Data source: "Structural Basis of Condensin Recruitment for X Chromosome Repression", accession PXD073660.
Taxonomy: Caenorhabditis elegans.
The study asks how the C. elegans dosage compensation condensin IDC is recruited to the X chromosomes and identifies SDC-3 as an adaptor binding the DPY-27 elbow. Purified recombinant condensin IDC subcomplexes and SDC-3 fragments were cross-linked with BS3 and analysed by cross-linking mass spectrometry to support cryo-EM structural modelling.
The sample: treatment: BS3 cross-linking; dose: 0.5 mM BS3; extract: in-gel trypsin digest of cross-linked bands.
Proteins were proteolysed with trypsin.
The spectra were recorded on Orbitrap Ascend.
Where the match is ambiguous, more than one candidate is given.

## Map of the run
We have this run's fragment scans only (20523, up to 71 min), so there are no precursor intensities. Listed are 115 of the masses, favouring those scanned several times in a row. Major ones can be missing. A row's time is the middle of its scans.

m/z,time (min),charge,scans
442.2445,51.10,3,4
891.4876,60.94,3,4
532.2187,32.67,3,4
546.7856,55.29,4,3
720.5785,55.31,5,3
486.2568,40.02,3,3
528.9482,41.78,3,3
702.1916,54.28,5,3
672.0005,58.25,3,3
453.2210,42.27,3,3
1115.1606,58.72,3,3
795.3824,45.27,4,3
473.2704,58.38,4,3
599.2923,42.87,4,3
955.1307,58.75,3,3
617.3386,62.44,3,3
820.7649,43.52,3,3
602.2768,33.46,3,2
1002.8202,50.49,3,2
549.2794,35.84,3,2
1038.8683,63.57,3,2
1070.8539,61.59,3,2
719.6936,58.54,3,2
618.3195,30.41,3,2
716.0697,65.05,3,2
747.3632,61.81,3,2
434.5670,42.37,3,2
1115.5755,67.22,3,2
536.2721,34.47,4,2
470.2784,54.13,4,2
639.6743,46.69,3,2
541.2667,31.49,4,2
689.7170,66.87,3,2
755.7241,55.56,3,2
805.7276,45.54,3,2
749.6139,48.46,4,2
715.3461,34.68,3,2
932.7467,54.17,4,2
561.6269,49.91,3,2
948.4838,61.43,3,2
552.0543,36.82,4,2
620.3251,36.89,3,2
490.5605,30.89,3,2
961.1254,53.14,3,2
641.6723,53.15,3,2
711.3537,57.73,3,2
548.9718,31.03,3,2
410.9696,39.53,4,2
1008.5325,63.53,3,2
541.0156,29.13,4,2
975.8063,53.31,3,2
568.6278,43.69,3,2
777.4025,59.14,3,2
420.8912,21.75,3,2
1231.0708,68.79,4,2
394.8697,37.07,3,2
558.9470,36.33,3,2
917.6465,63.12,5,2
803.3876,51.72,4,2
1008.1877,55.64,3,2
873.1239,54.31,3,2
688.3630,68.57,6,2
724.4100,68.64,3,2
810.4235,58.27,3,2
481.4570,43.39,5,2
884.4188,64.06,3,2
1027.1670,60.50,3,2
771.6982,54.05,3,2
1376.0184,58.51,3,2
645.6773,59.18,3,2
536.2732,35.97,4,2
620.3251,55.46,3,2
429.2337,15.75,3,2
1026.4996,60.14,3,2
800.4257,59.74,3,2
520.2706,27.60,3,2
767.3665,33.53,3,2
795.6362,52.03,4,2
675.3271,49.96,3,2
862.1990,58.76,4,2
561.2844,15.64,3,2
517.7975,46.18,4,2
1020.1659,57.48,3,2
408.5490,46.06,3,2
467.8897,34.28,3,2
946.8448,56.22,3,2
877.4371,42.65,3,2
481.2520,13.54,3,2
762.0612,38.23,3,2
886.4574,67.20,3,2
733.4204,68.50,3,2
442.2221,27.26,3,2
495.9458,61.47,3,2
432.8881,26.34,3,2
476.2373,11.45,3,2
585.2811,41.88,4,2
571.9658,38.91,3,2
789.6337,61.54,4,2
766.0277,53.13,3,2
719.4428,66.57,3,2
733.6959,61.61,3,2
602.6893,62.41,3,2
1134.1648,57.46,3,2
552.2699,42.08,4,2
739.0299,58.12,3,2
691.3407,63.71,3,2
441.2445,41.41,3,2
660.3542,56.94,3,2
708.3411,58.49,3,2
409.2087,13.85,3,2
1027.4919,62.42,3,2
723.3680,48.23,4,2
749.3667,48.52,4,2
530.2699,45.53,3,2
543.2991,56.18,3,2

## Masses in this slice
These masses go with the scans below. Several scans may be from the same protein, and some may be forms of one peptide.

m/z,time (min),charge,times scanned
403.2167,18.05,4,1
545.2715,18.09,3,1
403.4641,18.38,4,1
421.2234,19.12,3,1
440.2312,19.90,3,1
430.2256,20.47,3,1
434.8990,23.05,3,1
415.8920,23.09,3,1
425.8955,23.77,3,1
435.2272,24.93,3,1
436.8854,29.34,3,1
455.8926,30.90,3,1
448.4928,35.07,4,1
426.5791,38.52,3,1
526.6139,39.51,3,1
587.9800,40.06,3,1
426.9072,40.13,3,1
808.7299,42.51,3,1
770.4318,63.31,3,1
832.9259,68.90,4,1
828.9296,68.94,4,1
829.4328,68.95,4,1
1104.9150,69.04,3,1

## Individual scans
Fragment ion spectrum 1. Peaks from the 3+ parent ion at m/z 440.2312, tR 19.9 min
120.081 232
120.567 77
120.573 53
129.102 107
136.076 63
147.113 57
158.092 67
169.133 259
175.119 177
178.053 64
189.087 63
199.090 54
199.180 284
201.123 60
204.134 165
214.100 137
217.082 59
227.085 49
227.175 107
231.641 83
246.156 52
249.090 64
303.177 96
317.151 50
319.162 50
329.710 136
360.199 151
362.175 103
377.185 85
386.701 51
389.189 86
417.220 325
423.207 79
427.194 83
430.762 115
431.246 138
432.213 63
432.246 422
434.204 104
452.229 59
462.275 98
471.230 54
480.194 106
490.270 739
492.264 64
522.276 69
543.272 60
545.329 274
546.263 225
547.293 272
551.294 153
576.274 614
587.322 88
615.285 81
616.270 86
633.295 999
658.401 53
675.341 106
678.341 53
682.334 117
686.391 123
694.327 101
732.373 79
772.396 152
Proposed peptide: KTM[Oxidation]IPVSE[Carbamidomethyl]NAR
Certainty: 0.70
Competing matches: something else [0.30]
From: Mitotic chromosome and X-chromosome-associated protein mix-1 (mix-1, Q09591), if the peptide is right
Assigned peaks: 175.119: y(1), 246.156: y(2), 360.199: y(3), 546.263: y(4), 633.295: y(5), 317.151: y(5)^2, 377.185: b(3), 490.270: b(4), 587.322: b(5), 686.391: b(6), 158.092: y(1)-17, 615.285: y(5)-18, 616.270: y(5)-17, 462.275: a(4), 362.175: internal-TM[Oxidation]I

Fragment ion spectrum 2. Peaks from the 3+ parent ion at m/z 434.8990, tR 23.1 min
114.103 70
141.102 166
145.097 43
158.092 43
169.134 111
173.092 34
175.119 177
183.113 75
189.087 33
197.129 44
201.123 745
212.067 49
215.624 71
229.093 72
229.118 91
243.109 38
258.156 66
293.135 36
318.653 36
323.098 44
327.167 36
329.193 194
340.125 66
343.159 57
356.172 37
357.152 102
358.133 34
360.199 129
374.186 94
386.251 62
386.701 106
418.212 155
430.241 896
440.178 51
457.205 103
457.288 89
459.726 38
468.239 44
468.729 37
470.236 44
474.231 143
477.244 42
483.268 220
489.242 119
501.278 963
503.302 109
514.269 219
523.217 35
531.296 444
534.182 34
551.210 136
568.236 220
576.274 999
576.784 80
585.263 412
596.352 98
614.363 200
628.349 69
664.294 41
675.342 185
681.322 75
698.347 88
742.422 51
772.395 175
Proposed peptide: K[Carbamidomethyl]TMIPVSENAR
Certainty: 0.60
Competing matches: KTM[Carbamidomethyl]IPVSENAR [0.05]; [Carbamidomethyl]-KTMIPVSENAR [0.05]; something else [0.30]
Same sequence; the site is what is uncertain.
From: Mitotic chromosome and X-chromosome-associated protein mix-1 (mix-1, Q09591), if the peptide is right
Assigned peaks (best match): 175.119: y(1), 360.199: y(3), 489.242: y(4), 576.274: y(5), 675.342: y(6), 772.395: y(7), 386.701: y(7)^2, 418.212: b(3), 531.296: b(4), 628.349: b(5), 158.092: y(1)-17, 514.269: b(4)-17, 503.302: a(4)

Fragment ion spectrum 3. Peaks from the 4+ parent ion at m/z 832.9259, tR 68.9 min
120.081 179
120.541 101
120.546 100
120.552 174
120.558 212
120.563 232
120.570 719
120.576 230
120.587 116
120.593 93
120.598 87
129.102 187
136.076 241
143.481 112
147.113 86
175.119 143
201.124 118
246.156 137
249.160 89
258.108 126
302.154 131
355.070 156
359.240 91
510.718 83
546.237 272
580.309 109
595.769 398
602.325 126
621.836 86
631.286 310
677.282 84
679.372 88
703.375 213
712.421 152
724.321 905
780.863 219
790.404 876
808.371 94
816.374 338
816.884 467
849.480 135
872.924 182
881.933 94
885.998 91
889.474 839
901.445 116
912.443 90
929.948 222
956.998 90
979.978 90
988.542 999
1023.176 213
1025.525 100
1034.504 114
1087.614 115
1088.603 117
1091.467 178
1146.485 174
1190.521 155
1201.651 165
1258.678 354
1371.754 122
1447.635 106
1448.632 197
Proposed peptide: [Acetyl]-MKPGC[Carbamidomethyl]EQFAVAADIALGGVLGNVVVSTQDIAR
Certainty: 0.30
Competing matches: something else [0.70]
From: Mitotic chromosome and X-chromosome-associated protein mix-1 (mix-1, Q09591), if the peptide is right
Assigned peaks: 175.119: y(1), 246.156: y(2), 359.240: y(3), 602.325: y(5), 703.375: y(6), 790.404: y(7), 889.474: y(8), 988.542: y(9), 1087.614: y(10), 1201.651: y(11), 1258.678: y(12), 1371.754: y(13), 849.480: y(17)^2, 302.154: b(2), 510.718: b(8)^2, 1091.467: b(9), 546.237: b(9)^2, 1190.521: b(10), 595.769: b(10)^2, 631.286: b(11)^2, 1447.635: b(13), 724.321: b(13)^2, 780.863: b(14)^2, 816.374: b(15)^2, 872.924: b(16)^2, 901.445: b(17)^2, 929.948: b(18)^2, 258.108: internal-EQ, 120.081: Imm-F

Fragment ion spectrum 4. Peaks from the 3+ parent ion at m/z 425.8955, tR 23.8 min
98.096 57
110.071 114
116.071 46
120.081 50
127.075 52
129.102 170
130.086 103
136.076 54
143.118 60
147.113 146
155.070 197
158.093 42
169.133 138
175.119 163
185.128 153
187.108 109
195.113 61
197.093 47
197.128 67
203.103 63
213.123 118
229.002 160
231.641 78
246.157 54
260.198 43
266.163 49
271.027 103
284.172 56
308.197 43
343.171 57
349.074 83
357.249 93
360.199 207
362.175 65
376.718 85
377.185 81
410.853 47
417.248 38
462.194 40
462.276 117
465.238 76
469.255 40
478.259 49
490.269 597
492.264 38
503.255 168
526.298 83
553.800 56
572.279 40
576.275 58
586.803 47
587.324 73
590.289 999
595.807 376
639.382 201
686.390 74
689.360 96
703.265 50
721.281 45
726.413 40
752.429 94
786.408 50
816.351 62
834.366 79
Proposed peptide: KTM[Oxidation]IPVSE[Methyl]NAR
Certainty: 0.90
From: Mitotic chromosome and X-chromosome-associated protein mix-1 (mix-1, Q09591)
Assigned peaks: 175.119: y(1), 246.157: y(2), 360.199: y(3), 503.255: y(4), 590.289: y(5), 689.360: y(6), 786.408: y(7), 377.185: b(3), 490.269: b(4), 587.324: b(5), 686.390: b(6), 158.093: y(1)-17, 343.171: y(3)-17, 572.279: y(5)-18, 213.123: b(2)-17, 462.276: a(4), 169.133: internal-PV-28, 187.108: internal-VS, 197.128: internal-PV, 362.175: internal-TM[Oxidation]I

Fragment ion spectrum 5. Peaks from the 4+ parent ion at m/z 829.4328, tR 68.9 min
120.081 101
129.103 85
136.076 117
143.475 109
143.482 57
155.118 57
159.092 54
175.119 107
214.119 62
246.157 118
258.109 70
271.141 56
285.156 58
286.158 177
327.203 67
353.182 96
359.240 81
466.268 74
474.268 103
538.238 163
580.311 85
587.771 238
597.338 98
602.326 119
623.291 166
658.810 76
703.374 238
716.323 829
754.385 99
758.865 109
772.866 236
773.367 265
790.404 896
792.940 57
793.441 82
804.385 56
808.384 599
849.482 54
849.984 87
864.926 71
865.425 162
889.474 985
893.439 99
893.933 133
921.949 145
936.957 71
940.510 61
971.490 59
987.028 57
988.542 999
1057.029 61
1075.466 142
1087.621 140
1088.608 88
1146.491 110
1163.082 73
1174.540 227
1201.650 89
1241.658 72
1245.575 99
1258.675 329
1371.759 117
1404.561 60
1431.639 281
Proposed peptide: MK[Formyl]PGC[Carbamidomethyl]EQFAVAADIALGGVLGNVVVSTQDIAR
Certainty: 0.35
Competing matches: something else [0.65]
From: Mitotic chromosome and X-chromosome-associated protein mix-1 (mix-1, Q09591), if the peptide is right
Assigned peaks: 175.119: y(1), 246.157: y(2), 359.240: y(3), 474.268: y(4), 602.326: y(5), 703.374: y(6), 790.404: y(7), 889.474: y(8), 988.542: y(9), 1087.621: y(10), 1201.650: y(11), 1258.675: y(12), 1371.759: y(13), 792.940: y(16)^2, 849.482: y(17)^2, 1241.658: y(12)-17, 214.119: internal-NV, 258.109: internal-EQ, 271.141: internal-GNV, 285.156: internal-LGN, 327.203: internal-LGGV, 120.081: Imm-F, 793.441: y(16)^2 M+1, 849.984: y(17)^2 M+1

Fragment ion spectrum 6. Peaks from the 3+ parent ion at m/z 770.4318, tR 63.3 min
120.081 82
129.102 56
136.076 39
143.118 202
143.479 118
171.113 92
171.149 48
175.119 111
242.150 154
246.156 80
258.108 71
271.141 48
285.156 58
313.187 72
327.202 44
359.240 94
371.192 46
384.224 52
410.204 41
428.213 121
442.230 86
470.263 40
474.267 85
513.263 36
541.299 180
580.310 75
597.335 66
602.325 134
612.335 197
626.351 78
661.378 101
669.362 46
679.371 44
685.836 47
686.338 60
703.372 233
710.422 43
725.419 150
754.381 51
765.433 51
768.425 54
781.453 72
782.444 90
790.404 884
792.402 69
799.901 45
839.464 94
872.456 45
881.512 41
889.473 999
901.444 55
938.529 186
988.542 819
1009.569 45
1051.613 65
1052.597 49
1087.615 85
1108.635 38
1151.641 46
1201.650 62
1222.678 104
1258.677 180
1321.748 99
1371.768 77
Proposed peptide: AVAADIALGGVLGNVVVSTQDIAR
Certainty: 0.99
From: Mitotic chromosome and X-chromosome-associated protein mix-1 (mix-1, Q09591)
Assigned peaks: 175.119: y(1), 246.156: y(2), 359.240: y(3), 474.267: y(4), 602.325: y(5), 703.372: y(6), 790.404: y(7), 889.473: y(8), 988.542: y(9), 1087.615: y(10), 1201.650: y(11), 1258.677: y(12), 1371.768: y(13), 171.113: b(2), 242.150: b(3), 313.187: b(4), 428.213: b(5), 541.299: b(6), 612.335: b(7), 725.419: b(8), 782.444: b(9), 839.464: b(10), 938.529: b(11), 1051.613: b(12), 1108.635: b(13), 1222.678: b(14), 1321.748: b(15), 410.204: b(5)-18, 143.118: a(2), 258.108: internal-AAD, 271.141: internal-GNV, 285.156: internal-LGN, 327.202: internal-LGGV, 371.192: internal-AADI, 384.224: internal-VLGN

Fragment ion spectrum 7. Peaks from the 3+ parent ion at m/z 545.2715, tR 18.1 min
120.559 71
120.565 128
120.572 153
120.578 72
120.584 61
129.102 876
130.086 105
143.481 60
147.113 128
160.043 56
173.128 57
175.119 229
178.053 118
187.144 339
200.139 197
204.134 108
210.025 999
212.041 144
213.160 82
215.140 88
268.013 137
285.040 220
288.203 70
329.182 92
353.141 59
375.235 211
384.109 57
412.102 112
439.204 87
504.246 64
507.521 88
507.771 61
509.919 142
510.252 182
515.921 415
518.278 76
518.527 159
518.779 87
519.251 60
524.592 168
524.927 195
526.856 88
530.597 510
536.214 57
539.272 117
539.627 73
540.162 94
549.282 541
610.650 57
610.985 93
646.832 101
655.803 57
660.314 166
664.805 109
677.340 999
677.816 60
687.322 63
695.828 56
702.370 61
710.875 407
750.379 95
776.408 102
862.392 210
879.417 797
Proposed peptide: AKEIAEKYNDTVTK + an aluminium ion in place of three protons (+23.958 Da) (site open)
Certainty: 0.40
Competing matches: something else [0.60]
From: Mitotic chromosome and X-chromosome-associated protein mix-1 (mix-1, Q09591), if the peptide is right
Assigned peaks: 147.113: y(1), 677.340: y(6), 549.282: y(9)^2, 200.139: b(2), 353.141: b(3), 129.102: y(1)-18, 130.086: y(1)-17, 660.314: y(6)-17, 519.251: b(5)-18, 539.272: precursor-18^3, 329.182: internal-AEK

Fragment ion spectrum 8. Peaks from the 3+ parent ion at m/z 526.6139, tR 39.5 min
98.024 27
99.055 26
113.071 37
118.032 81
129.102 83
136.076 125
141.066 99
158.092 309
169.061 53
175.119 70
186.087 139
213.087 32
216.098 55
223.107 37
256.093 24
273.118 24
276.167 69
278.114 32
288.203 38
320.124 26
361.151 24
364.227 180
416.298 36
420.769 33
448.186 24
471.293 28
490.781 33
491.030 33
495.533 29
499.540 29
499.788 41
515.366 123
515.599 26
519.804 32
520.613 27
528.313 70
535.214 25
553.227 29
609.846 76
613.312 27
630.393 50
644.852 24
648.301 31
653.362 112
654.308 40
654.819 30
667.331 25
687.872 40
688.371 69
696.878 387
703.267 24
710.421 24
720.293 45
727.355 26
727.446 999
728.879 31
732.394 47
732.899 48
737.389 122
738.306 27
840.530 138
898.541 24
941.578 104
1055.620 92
Proposed peptide: NASSYNTLPDVKLR
Certainty: 0.99
From: Mitotic chromosome and X-chromosome-associated protein mix-1 (mix-1, Q09591)
Assigned peaks: 175.119: y(1), 288.203: y(2), 416.298: y(3), 515.366: y(4), 630.393: y(5), 727.446: y(6), 364.227: y(6)^2, 840.530: y(7), 420.769: y(7)^2, 941.578: y(8), 471.293: y(8)^2, 1055.620: y(9), 528.313: y(9)^2, 609.846: y(10)^2, 653.362: y(11)^2, 696.878: y(12)^2, 732.394: y(13)^2, 186.087: b(2), 273.118: b(3), 738.306: b(7), 710.421: y(6)-17, 519.804: y(9)-17^2, 644.852: y(11)-17^2, 687.872: y(12)-18^2, 688.371: y(12)-17^2, 169.061: b(2)-17, 256.093: b(3)-17, 720.293: b(7)-18, 158.092: a(2), 520.613: precursor-18^3, 213.087: internal-PD, 216.098: internal-NT, 278.114: internal-YN, 136.076: Imm-Y, 732.899: y(13)^2 M+1

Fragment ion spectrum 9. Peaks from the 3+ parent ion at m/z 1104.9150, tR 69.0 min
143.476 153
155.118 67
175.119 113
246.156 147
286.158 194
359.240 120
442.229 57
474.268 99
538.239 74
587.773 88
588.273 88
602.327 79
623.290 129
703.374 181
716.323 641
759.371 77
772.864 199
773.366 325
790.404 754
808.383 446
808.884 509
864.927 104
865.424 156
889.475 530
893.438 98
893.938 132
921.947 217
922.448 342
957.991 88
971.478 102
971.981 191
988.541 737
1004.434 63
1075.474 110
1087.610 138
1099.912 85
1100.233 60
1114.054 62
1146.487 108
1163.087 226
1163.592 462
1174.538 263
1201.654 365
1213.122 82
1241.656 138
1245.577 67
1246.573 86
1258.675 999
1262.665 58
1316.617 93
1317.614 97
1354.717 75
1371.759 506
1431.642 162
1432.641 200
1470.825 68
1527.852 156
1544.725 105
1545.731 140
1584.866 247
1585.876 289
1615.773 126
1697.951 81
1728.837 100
Proposed peptide: none found

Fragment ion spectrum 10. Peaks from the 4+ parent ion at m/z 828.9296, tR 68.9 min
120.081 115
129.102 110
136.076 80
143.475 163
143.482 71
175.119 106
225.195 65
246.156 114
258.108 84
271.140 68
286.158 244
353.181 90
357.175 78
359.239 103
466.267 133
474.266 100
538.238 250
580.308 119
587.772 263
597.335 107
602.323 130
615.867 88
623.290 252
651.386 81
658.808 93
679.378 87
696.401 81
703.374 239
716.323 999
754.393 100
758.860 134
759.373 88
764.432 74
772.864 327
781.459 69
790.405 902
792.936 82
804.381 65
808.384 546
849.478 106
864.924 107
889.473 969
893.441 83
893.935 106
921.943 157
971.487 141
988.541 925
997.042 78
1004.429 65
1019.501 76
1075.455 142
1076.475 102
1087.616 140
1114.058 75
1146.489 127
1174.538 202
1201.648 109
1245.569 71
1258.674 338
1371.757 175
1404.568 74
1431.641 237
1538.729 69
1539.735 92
Proposed peptide: no confident match

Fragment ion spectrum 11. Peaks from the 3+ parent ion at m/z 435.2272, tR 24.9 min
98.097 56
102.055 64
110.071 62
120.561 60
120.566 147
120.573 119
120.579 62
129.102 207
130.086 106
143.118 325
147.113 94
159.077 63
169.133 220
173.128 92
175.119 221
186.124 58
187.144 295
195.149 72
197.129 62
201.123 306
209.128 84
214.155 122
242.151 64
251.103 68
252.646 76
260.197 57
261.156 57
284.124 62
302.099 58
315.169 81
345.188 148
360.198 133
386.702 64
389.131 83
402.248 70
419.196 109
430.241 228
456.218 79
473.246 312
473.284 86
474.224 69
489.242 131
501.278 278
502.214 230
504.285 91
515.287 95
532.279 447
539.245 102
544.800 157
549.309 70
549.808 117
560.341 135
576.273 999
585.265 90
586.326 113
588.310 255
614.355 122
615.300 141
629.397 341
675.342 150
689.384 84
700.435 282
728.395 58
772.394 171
Proposed peptide: K[Carboxymethyl]TMIPVSENAR
Certainty: 0.40
Competing matches: something else [0.60]
From: Mitotic chromosome and X-chromosome-associated protein mix-1 (mix-1, Q09591), if the peptide is right
Assigned peaks: 175.119: y(1), 360.198: y(3), 489.242: y(4), 576.273: y(5), 675.342: y(6), 772.394: y(7), 386.702: y(7)^2, 419.196: b(3), 532.279: b(4), 315.169: b(5)^2, 728.395: b(6), 504.285: a(4), 102.055: Imm-E

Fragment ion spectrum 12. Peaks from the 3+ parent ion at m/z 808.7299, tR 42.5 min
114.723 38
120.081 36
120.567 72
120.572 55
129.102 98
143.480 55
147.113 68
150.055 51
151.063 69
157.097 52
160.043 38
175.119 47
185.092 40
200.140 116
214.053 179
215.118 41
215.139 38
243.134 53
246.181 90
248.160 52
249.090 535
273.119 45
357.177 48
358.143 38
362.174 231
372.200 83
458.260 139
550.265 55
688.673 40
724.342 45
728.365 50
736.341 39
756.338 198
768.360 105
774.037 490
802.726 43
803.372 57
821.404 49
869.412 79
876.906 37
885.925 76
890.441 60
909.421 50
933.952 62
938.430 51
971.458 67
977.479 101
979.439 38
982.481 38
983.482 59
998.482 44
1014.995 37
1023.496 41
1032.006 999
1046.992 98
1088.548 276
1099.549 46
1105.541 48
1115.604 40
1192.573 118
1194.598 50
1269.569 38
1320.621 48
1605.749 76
Proposed peptide: TM[Oxidation]IPVSENARN[Deamidated]ASSYNTLPDVK
Certainty: 0.55
Competing matches: TM[Oxidation]IPVSEN[Deamidated]ARNASSYNTLPDVK [0.30]; something else [0.15]
Same sequence; the site is what is uncertain.
From: Mitotic chromosome and X-chromosome-associated protein mix-1 (mix-1, Q09591)
Assigned peaks (best match): 147.113: y(1), 246.181: y(2), 458.260: y(4), 1194.598: y(11), 933.952: y(17)^2, 983.482: y(18)^2, 1032.006: y(19)^2, 1088.548: y(20)^2, 249.090: b(2), 362.174: b(3), 129.102: y(1)-18, 185.092: b(2)-64, 802.726: precursor-18^3, 215.139: internal-TL

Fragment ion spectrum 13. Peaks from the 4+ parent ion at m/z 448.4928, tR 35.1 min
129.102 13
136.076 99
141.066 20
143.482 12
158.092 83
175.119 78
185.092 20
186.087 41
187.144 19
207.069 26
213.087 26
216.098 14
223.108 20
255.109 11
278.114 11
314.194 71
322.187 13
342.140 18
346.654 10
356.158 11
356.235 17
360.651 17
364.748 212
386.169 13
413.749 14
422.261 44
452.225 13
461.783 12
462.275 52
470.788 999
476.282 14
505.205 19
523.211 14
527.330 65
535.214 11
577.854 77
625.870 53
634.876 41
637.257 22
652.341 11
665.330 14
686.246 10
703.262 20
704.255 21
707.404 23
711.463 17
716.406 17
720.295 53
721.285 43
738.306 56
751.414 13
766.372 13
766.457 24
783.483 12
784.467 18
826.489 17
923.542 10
Against scan 8, the neutral mass is about 213.12 Da heavier. The peaks in common include that scan's b(2), b(7) and y(1). Moved by the same mass, divided by the ion's charge: scan 8's y(6)^2 to 470.788 (y(7)^2 here), y(7)^2 to 527.330 (y(8)^2 here), y(8)^2 to 577.854 (y(9)^2 here), y(9)^2 to 634.876 (y(10)^2 here), y(10)^2 to 716.406 (y(11)^2 here).
Proposed peptide: NASSYNTLPDVK[Carbamidomethyl]LRR
Certainty: 0.70
Competing matches: something else [0.30]
From: Mitotic chromosome and X-chromosome-associated protein mix-1 (mix-1, Q09591), if the peptide is right
Assigned peaks: 175.119: y(1), 364.748: y(5)^2, 422.261: y(6)^2, 470.788: y(7)^2, 314.194: y(7)^3, 527.330: y(8)^2, 577.854: y(9)^2, 634.876: y(10)^2, 716.406: y(11)^2, 186.087: b(2), 523.211: b(5), 637.257: b(6), 738.306: b(7), 711.463: y(5)-17, 356.235: y(5)-17^2, 826.489: y(6)-17, 413.749: y(6)-17^2, 923.542: y(7)-17, 461.783: y(7)-18^2, 462.275: y(7)-17^2, 625.870: y(10)-18^2, 707.404: y(11)-18^2, 751.414: y(12)-17^2, 255.109: b(3)-18, 342.140: b(4)-18, 505.205: b(5)-18, 720.295: b(7)-18, 721.285: b(7)-17, 665.330: b(12)-18^2, 158.092: a(2), 185.092: internal-PD-28, 213.087: internal-PD, 216.098: internal-NT, 278.114: internal-YN, 766.457: internal-PDVK[Carbamidomethyl]LR, 136.076: Imm-Y

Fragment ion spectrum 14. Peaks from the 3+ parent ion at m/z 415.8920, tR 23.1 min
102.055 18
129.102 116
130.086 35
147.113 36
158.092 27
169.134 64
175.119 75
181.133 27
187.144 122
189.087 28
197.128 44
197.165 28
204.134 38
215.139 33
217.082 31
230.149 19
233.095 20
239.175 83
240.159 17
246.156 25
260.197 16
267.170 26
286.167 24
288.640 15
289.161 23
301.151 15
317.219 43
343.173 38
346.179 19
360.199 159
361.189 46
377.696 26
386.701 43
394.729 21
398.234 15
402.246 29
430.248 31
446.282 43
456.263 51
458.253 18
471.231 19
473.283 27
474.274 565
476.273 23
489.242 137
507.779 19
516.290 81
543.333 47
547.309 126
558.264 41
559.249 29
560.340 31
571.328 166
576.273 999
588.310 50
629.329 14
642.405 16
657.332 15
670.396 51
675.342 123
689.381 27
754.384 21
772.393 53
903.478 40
Against scan 4, the neutral mass is about 30.01 Da lighter. The peaks in common include scan 4's y(1), y(2) and y(3).
Proposed peptide: KTMIPVSENAR
Certainty: 0.99
From: Mitotic chromosome and X-chromosome-associated protein mix-1 (mix-1, Q09591)
Assigned peaks: 175.119: y(1), 246.156: y(2), 360.199: y(3), 489.242: y(4), 576.273: y(5), 288.640: y(5)^2, 675.342: y(6), 772.393: y(7), 386.701: y(7)^2, 230.149: b(2), 361.189: b(3), 474.274: b(4), 571.328: b(5), 286.167: b(5)^2, 670.396: b(6), 158.092: y(1)-17, 343.173: y(3)-17, 471.231: y(4)-18, 558.264: y(5)-18, 559.249: y(5)-17, 657.332: y(6)-18, 754.384: y(7)-18, 377.696: y(7)-18^2, 456.263: b(4)-18, 446.282: a(4), 543.333: a(5), 642.405: a(6), 169.134: internal-PV-28, 189.087: internal-SE-28, 197.128: internal-PV, 217.082: internal-SE, 233.095: internal-TM, 346.179: internal-TMI, 102.055: Imm-E

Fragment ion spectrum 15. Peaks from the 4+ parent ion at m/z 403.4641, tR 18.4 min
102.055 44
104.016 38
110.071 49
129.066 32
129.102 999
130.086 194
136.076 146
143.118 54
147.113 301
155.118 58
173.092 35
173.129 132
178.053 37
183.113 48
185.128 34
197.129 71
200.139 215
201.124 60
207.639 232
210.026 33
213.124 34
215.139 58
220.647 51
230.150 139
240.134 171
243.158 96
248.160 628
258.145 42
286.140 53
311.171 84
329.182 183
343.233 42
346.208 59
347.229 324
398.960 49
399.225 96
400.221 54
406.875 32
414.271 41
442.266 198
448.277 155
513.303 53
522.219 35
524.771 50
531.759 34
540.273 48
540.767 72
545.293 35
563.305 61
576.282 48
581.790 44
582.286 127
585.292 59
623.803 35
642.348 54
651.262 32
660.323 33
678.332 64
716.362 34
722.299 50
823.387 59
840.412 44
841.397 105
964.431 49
Proposed peptide: AKEIAEKYN[Deamidated]DTVTK
Certainty: 0.99
From: Mitotic chromosome and X-chromosome-associated protein mix-1 (mix-1, Q09591)
Assigned peaks: 147.113: y(1), 248.160: y(2), 347.229: y(3), 448.277: y(4), 563.305: y(5), 678.332: y(6), 841.397: y(7), 585.292: y(10)^2, 200.139: b(2), 329.182: b(3), 442.266: b(4), 513.303: b(5), 642.348: b(6), 524.771: b(9)^2, 582.286: b(10)^2, 129.102: y(1)-18, 130.086: y(1)-17, 230.150: y(2)-18, 545.293: y(5)-18, 660.323: y(6)-18, 823.387: y(7)-18, 540.767: y(9)-18^2, 576.282: y(10)-18^2, 183.113: b(2)-17, 311.171: b(3)-18, 213.124: b(4)-17^2, 623.803: b(11)-18^2, 414.271: a(4), 398.960: precursor-18^4, 173.129: internal-TV-28, 185.128: internal-IA, 201.124: internal-TV, 240.134: internal-KE-18, 258.145: internal-KE, 522.219: internal-KYN[Deamidated]D, 102.055: Imm-E, 136.076: Imm-Y

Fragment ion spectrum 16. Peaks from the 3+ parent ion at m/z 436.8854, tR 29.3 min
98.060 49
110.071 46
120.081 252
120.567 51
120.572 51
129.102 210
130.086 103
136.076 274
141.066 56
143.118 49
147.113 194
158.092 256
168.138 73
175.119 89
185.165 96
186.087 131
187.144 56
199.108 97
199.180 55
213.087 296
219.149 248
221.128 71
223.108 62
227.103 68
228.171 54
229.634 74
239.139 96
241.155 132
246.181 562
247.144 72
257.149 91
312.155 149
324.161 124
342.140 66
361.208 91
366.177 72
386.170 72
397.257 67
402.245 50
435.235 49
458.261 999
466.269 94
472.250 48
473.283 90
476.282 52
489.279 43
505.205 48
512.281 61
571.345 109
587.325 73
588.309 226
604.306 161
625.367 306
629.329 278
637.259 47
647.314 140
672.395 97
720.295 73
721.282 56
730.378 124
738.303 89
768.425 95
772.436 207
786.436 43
Against scan 8, this peptide measures about 269.19 Da lighter. Recurring here: scan 8's b(2) and b(7). Moved by the same mass, divided by the ion's charge: that scan's y(3) to 147.113 (y(1) here), y(4) to 246.181 (y(2) here), y(5) to 361.208 (y(3) here), y(6) to 458.261 (y(4) here), y(6)^2 to 229.634 (y(4)^2 here).
Proposed peptide: NASSYNTLPDVK
Certainty: 0.99
From: Mitotic chromosome and X-chromosome-associated protein mix-1 (mix-1, Q09591)
Assigned peaks: 147.113: y(1), 246.181: y(2), 361.208: y(3), 458.261: y(4), 229.634: y(4)^2, 571.345: y(5), 672.395: y(6), 786.436: y(7), 186.087: b(2), 637.259: b(6), 738.303: b(7), 129.102: y(1)-18, 130.086: y(1)-17, 228.171: y(2)-18, 768.425: y(7)-18, 342.140: b(4)-18, 505.205: b(5)-18, 720.295: b(7)-18, 721.282: b(7)-17, 158.092: a(2), 213.087: internal-PD, 312.155: internal-PDV, 136.076: Imm-Y

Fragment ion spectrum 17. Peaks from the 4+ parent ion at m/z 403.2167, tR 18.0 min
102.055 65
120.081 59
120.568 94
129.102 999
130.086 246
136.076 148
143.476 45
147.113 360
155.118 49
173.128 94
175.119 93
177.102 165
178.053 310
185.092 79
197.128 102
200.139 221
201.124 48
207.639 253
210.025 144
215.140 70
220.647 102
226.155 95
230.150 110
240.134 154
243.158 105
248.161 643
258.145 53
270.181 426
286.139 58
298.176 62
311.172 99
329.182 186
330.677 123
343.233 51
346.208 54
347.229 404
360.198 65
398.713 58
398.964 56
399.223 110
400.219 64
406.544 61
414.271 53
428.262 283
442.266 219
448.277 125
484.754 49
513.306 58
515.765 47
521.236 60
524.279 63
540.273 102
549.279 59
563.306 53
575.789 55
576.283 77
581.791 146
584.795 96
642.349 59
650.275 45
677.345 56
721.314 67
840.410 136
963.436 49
Compared with scan 15, the neutral mass is about 0.99 Da lighter. The peaks in common include that scan's b(4), b(5), b(6), y(1), y(2), y(3), y(4) and y(5). Moved by the same mass, divided by the ion's charge: scan 15's b(9)^2 to 524.279, b(10)^2 to 581.791, y(6) to 677.345, y(7) to 840.410, y(10)^2 to 584.795.
Proposed peptide: AKEIAEKYNDTVTK
Certainty: 0.99
From: Mitotic chromosome and X-chromosome-associated protein mix-1 (mix-1, Q09591)
Assigned peaks: 147.113: y(1), 248.161: y(2), 347.229: y(3), 448.277: y(4), 563.306: y(5), 677.345: y(6), 840.410: y(7), 484.754: y(8)^2, 549.279: y(9)^2, 584.795: y(10)^2, 200.139: b(2), 329.182: b(3), 442.266: b(4), 513.306: b(5), 642.349: b(6), 524.279: b(9)^2, 581.791: b(10)^2, 129.102: y(1)-18, 130.086: y(1)-17, 230.150: y(2)-18, 540.273: y(9)-18^2, 575.789: y(10)-18^2, 576.283: y(10)-17^2, 311.172: b(3)-18, 515.765: b(9)-17^2, 414.271: a(4), 398.713: precursor-18^4, 398.964: precursor-17^4, 173.128: internal-TV-28, 201.124: internal-TV, 240.134: internal-KE-18, 258.145: internal-KE, 521.236: internal-KYND, 102.055: Imm-E, 136.076: Imm-Y

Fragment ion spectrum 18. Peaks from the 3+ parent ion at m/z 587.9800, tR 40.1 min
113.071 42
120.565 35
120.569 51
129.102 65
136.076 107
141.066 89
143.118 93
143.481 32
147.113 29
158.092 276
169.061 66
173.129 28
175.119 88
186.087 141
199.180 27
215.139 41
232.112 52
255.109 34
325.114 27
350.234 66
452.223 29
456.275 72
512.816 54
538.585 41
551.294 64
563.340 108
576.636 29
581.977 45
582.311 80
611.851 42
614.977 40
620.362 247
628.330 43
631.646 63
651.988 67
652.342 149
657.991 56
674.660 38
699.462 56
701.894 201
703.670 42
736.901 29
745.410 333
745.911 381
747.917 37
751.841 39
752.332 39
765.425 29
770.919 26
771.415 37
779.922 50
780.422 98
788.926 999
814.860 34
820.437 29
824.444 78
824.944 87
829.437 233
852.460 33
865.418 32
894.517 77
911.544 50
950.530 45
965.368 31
Relative to scan 8, the neutral mass is about 184.10 Da heavier. Shared peaks include that scan's b(2) and y(1). Shifted by that mass, divided by the ion's charge: that scan's y(4) to 699.462 (y(5) here), y(6) to 911.544 (y(7) here), y(6)^2 to 456.275 (y(7)^2 here), y(7)^2 to 512.816 (y(8)^2 here), y(8)^2 to 563.340 (y(9)^2 here).
Proposed peptide: NASSYNTLPDVK[Formyl]LRR
Certainty: 0.85
Competing matches: something else [0.15]
From: Mitotic chromosome and X-chromosome-associated protein mix-1 (mix-1, Q09591)
Assigned peaks: 175.119: y(1), 699.462: y(5), 350.234: y(5)^2, 911.544: y(7), 456.275: y(7)^2, 512.816: y(8)^2, 563.340: y(9)^2, 620.362: y(10)^2, 701.894: y(11)^2, 745.410: y(12)^2, 788.926: y(13)^2, 824.444: y(14)^2, 186.087: b(2), 894.517: y(7)-17, 611.851: y(10)-17^2, 736.901: y(12)-17^2, 779.922: y(13)-18^2, 169.061: b(2)-17, 255.109: b(3)-18, 158.092: a(2), 581.977: precursor-18^3, 215.139: internal-TL, 136.076: Imm-Y, 582.311: precursor-18^3 M+1, 745.911: y(12)^2 M+1, 824.944: y(14)^2 M+1

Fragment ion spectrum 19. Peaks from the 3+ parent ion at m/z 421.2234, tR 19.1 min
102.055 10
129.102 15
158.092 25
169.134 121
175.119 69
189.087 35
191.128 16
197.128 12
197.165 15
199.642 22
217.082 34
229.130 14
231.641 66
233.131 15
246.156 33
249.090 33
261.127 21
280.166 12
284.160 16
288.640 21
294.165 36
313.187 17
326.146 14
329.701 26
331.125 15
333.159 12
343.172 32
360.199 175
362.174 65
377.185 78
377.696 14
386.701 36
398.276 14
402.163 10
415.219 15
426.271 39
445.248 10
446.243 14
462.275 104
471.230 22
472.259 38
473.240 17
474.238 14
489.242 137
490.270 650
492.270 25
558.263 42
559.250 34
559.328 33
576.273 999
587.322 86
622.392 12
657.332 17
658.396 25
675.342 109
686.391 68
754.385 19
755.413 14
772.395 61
Relative to scan 4, the neutral mass is about 14.02 Da lighter. Shared peaks include scan 4's b(3), b(4), b(5), b(6), y(1), y(2) and y(3). Shifted by that mass: scan 4's y(4) to 489.242, y(5) to 576.273, y(6) to 675.342, y(7) to 772.395.
Proposed peptide: KTM[Oxidation]IPVSENAR
Certainty: 0.99
From: Mitotic chromosome and X-chromosome-associated protein mix-1 (mix-1, Q09591)
Assigned peaks: 175.119: y(1), 246.156: y(2), 360.199: y(3), 489.242: y(4), 576.273: y(5), 288.640: y(5)^2, 675.342: y(6), 772.395: y(7), 386.701: y(7)^2, 377.185: b(3), 490.270: b(4), 587.322: b(5), 294.165: b(5)^2, 686.391: b(6), 158.092: y(1)-17, 229.130: y(2)-17, 343.172: y(3)-17, 471.230: y(4)-18, 558.263: y(5)-18, 559.250: y(5)-17, 657.332: y(6)-18, 754.385: y(7)-18, 377.696: y(7)-18^2, 313.187: b(3)-64, 426.271: b(4)-64, 472.259: b(4)-18, 473.240: b(4)-17, 622.392: b(6)-64, 755.413: b(7)-18, 462.275: a(4), 559.328: a(5), 658.396: a(6), 415.219: precursor-18^3, 169.134: internal-PV-28, 189.087: internal-SE-28, 197.128: internal-PV, 217.082: internal-SE, 233.131: internal-M[Oxidation]I-28, 249.090: internal-TM[Oxidation], 261.127: internal-M[Oxidation]I, 284.160: internal-PVS, 331.125: internal-SEN, 362.174: internal-TM[Oxidation]I, 402.163: internal-SENA, 102.055: Imm-E

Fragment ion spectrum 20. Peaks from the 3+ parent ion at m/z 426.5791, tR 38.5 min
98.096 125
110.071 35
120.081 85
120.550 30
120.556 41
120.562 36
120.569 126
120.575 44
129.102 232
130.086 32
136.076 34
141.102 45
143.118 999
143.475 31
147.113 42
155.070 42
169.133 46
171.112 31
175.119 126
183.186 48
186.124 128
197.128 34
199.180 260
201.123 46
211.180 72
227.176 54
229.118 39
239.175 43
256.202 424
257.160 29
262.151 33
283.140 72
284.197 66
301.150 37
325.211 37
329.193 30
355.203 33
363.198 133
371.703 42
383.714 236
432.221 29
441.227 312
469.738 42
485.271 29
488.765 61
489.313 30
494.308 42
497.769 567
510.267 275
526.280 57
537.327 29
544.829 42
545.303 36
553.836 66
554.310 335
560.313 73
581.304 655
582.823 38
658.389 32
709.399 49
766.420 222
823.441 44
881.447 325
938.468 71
Proposed peptide: [Carbamidomethyl]-ILIDGKAFTSR
Certainty: 0.75
Competing matches: something else [0.25]
From: Mitotic chromosome and X-chromosome-associated protein mix-1 (mix-1, Q09591), if the peptide is right
Assigned peaks: 175.119: y(1), 262.151: y(2), 363.198: y(3), 510.267: y(4), 581.304: y(5), 709.399: y(6), 355.203: y(6)^2, 766.420: y(7), 383.714: y(7)^2, 881.447: y(8), 441.227: y(8)^2, 497.769: y(9)^2, 554.310: y(10)^2, 171.112: b(1), 284.197: b(2), 432.221: y(8)-18^2, 488.765: y(9)-18^2, 545.303: y(10)-18^2, 143.118: a(1), 256.202: a(2), 186.124: internal-GK, 199.180: internal-LI-28, 201.123: internal-ID-28, 227.176: internal-LI, 229.118: internal-ID, 257.160: internal-GKA, 301.150: internal-DGK, 120.081: Imm-F

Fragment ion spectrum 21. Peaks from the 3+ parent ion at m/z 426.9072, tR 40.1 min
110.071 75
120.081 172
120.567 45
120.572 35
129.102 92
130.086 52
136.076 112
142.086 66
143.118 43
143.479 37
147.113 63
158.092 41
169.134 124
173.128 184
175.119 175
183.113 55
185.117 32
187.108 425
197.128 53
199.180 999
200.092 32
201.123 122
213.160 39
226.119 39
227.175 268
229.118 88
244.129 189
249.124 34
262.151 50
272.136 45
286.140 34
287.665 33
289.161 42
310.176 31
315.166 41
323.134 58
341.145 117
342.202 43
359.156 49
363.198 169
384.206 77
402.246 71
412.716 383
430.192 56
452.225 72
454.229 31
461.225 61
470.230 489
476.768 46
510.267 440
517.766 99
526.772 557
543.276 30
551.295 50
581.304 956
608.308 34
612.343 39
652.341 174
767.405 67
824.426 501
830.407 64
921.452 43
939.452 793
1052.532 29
Proposed peptide: ILIDGK[Carboxymethyl]AFTSR
Certainty: 0.75
Competing matches: something else [0.25]
From: Mitotic chromosome and X-chromosome-associated protein mix-1 (mix-1, Q09591), if the peptide is right
Assigned peaks: 175.119: y(1), 262.151: y(2), 363.198: y(3), 510.267: y(4), 581.304: y(5), 767.405: y(6), 384.206: y(6)^2, 824.426: y(7), 412.716: y(7)^2, 939.452: y(8), 470.230: y(8)^2, 1052.532: y(9), 526.772: y(9)^2, 227.175: b(2), 158.092: y(1)-17, 461.225: y(8)-18^2, 517.766: y(9)-18^2, 199.180: a(2), 201.123: internal-ID-28, 229.118: internal-ID, 244.129: internal-GK[Carboxymethyl], 249.124: internal-FT, 286.140: internal-IDG, 315.166: internal-GK[Carboxymethyl]A, 342.202: internal-LID, 359.156: internal-DGK[Carboxymethyl], 430.192: internal-DGK[Carboxymethyl]A, 120.081: Imm-F

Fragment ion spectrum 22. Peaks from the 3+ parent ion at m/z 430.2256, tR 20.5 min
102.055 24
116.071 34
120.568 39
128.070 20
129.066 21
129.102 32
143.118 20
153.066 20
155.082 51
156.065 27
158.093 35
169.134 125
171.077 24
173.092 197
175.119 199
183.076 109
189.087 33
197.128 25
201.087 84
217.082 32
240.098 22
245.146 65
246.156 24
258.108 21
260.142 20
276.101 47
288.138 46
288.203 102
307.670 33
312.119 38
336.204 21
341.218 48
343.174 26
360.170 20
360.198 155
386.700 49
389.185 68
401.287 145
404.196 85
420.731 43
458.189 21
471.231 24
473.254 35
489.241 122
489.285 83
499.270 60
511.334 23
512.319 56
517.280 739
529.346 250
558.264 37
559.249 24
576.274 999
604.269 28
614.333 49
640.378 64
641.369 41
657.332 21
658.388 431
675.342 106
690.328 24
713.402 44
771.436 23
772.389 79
Against scan 14, the neutral mass is about 43.00 Da heavier. Recurring here: that scan's y(1), y(2), y(3), y(4), y(5), y(6), y(7) and y(7)^2. Shifted by that mass, divided by the ion's charge: that scan's b(3) to 404.196, b(4) to 517.280, b(5) to 614.333, b(5)^2 to 307.670, b(6) to 713.402.
Proposed peptide: [Carbamyl]-KTMIPVSENAR
Certainty: 0.65
Competing matches: K[Carbamyl]TMIPVSENAR [0.10]; something else [0.25]
Same sequence; the site is what is uncertain.
From: Mitotic chromosome and X-chromosome-associated protein mix-1 (mix-1, Q09591), if the peptide is right
Assigned peaks (best match): 175.119: y(1), 246.156: y(2), 360.198: y(3), 489.241: y(4), 576.274: y(5), 675.342: y(6), 772.389: y(7), 386.700: y(7)^2, 404.196: b(3), 517.280: b(4), 614.333: b(5), 307.670: b(5)^2, 713.402: b(6), 158.093: y(1)-17, 343.174: y(3)-17, 471.231: y(4)-18, 558.264: y(5)-18, 559.249: y(5)-17, 657.332: y(6)-18, 499.270: b(4)-18, 489.285: a(4), 169.134: internal-PV-28, 189.087: internal-SE-28, 197.128: internal-PV, 217.082: internal-SE, 102.055: Imm-E

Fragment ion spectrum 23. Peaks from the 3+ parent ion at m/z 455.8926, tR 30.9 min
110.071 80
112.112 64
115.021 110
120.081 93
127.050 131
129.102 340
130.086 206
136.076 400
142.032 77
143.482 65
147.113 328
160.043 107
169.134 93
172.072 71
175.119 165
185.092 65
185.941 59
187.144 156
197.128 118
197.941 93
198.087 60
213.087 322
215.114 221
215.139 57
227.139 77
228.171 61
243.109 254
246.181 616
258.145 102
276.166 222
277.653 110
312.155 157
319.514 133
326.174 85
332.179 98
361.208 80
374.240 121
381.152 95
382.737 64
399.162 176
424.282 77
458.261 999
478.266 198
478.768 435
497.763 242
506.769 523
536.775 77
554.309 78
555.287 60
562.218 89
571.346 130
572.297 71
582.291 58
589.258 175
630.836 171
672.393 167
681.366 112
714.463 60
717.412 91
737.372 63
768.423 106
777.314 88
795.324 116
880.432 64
Against scan 16, this peptide measures about 57.02 Da heavier. The peaks in common include that scan's y(1), y(2), y(3), y(4), y(5) and y(6). Moved by the same mass: that scan's b(2) to 243.109, b(7) to 795.324.
Proposed peptide: [Carbamidomethyl]-NASSYNTLPDVK
Certainty: 0.90
From: Mitotic chromosome and X-chromosome-associated protein mix-1 (mix-1, Q09591)
Assigned peaks: 147.113: y(1), 246.181: y(2), 361.208: y(3), 458.261: y(4), 571.346: y(5), 672.393: y(6), 172.072: b(1), 243.109: b(2), 795.324: b(7), 129.102: y(1)-18, 130.086: y(1)-17, 228.171: y(2)-18, 768.423: y(7)-18, 399.162: b(4)-18, 777.314: b(7)-18, 215.114: a(2), 185.092: internal-PD-28, 187.144: internal-TL-28, 197.128: internal-TL-18, 213.087: internal-PD, 215.139: internal-TL, 312.155: internal-PDV, 326.174: internal-LPD, 136.076: Imm-Y

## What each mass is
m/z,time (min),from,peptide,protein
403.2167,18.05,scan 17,AKEIAEKYNDTVTK,mix-1
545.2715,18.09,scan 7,AKEIAEKYNDTVTK with an aluminium ion in place of three protons (+23.958 Da); the site is not settled (only a guess),"mix-1, if the peptide is right"
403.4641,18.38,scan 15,AKEIAEKYN[Deamidated]DTVTK,mix-1
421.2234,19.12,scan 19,KTM[Oxidation]IPVSENAR,mix-1
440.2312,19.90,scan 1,KTM[Oxidation]IPVSE[Carbamidomethyl]NAR (uncertain),"mix-1, if the peptide is right"
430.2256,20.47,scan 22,[Carbamyl]-KTMIPVSENAR (uncertain),"mix-1, if the peptide is right"
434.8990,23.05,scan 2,K[Carbamidomethyl]TMIPVSENAR (uncertain),"mix-1, if the peptide is right"
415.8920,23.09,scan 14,KTMIPVSENAR,mix-1
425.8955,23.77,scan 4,KTM[Oxidation]IPVSE[Methyl]NAR,mix-1
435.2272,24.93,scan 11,K[Carboxymethyl]TMIPVSENAR (only a guess),"mix-1, if the peptide is right"
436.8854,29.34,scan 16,NASSYNTLPDVK,mix-1
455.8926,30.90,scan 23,[Carbamidomethyl]-NASSYNTLPDVK,mix-1
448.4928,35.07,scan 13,NASSYNTLPDVK[Carbamidomethyl]LRR (uncertain),"mix-1, if the peptide is right"
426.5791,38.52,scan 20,[Carbamidomethyl]-ILIDGKAFTSR (uncertain),"mix-1, if the peptide is right"
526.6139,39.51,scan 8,NASSYNTLPDVKLR,mix-1
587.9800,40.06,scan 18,NASSYNTLPDVK[Formyl]LRR,mix-1
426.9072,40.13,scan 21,ILIDGK[Carboxymethyl]AFTSR (uncertain),"mix-1, if the peptide is right"
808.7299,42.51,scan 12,TM[Oxidation]IPVSENARN[Deamidated]ASSYNTLPDVK (site uncertain),mix-1
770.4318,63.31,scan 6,AVAADIALGGVLGNVVVSTQDIAR,mix-1
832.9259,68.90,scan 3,[Acetyl]-MKPGC[Carbamidomethyl]EQFAVAADIALGGVLGNVVVSTQDIAR (only a guess),"mix-1, if the peptide is right"
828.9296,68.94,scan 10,unlabelled,-
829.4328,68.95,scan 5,MK[Formyl]PGC[Carbamidomethyl]EQFAVAADIALGGVLGNVVVSTQDIAR (only a guess),"mix-1, if the peptide is right"
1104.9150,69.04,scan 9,unlabelled,-

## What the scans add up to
- Scans 4, 6, 8, 12, 14, 15, 16, 17, 18, 19 and 23: 7 peptides of Mitotic chromosome and X-chromosome-associated protein mix-1 (mix-1, Q09591). These scans cover residues 545-568 and 580-619 of its 1244 residues. Scans 1, 2, 3, 5, 7, 11, 13, 20, 21 and 22 may belong here too.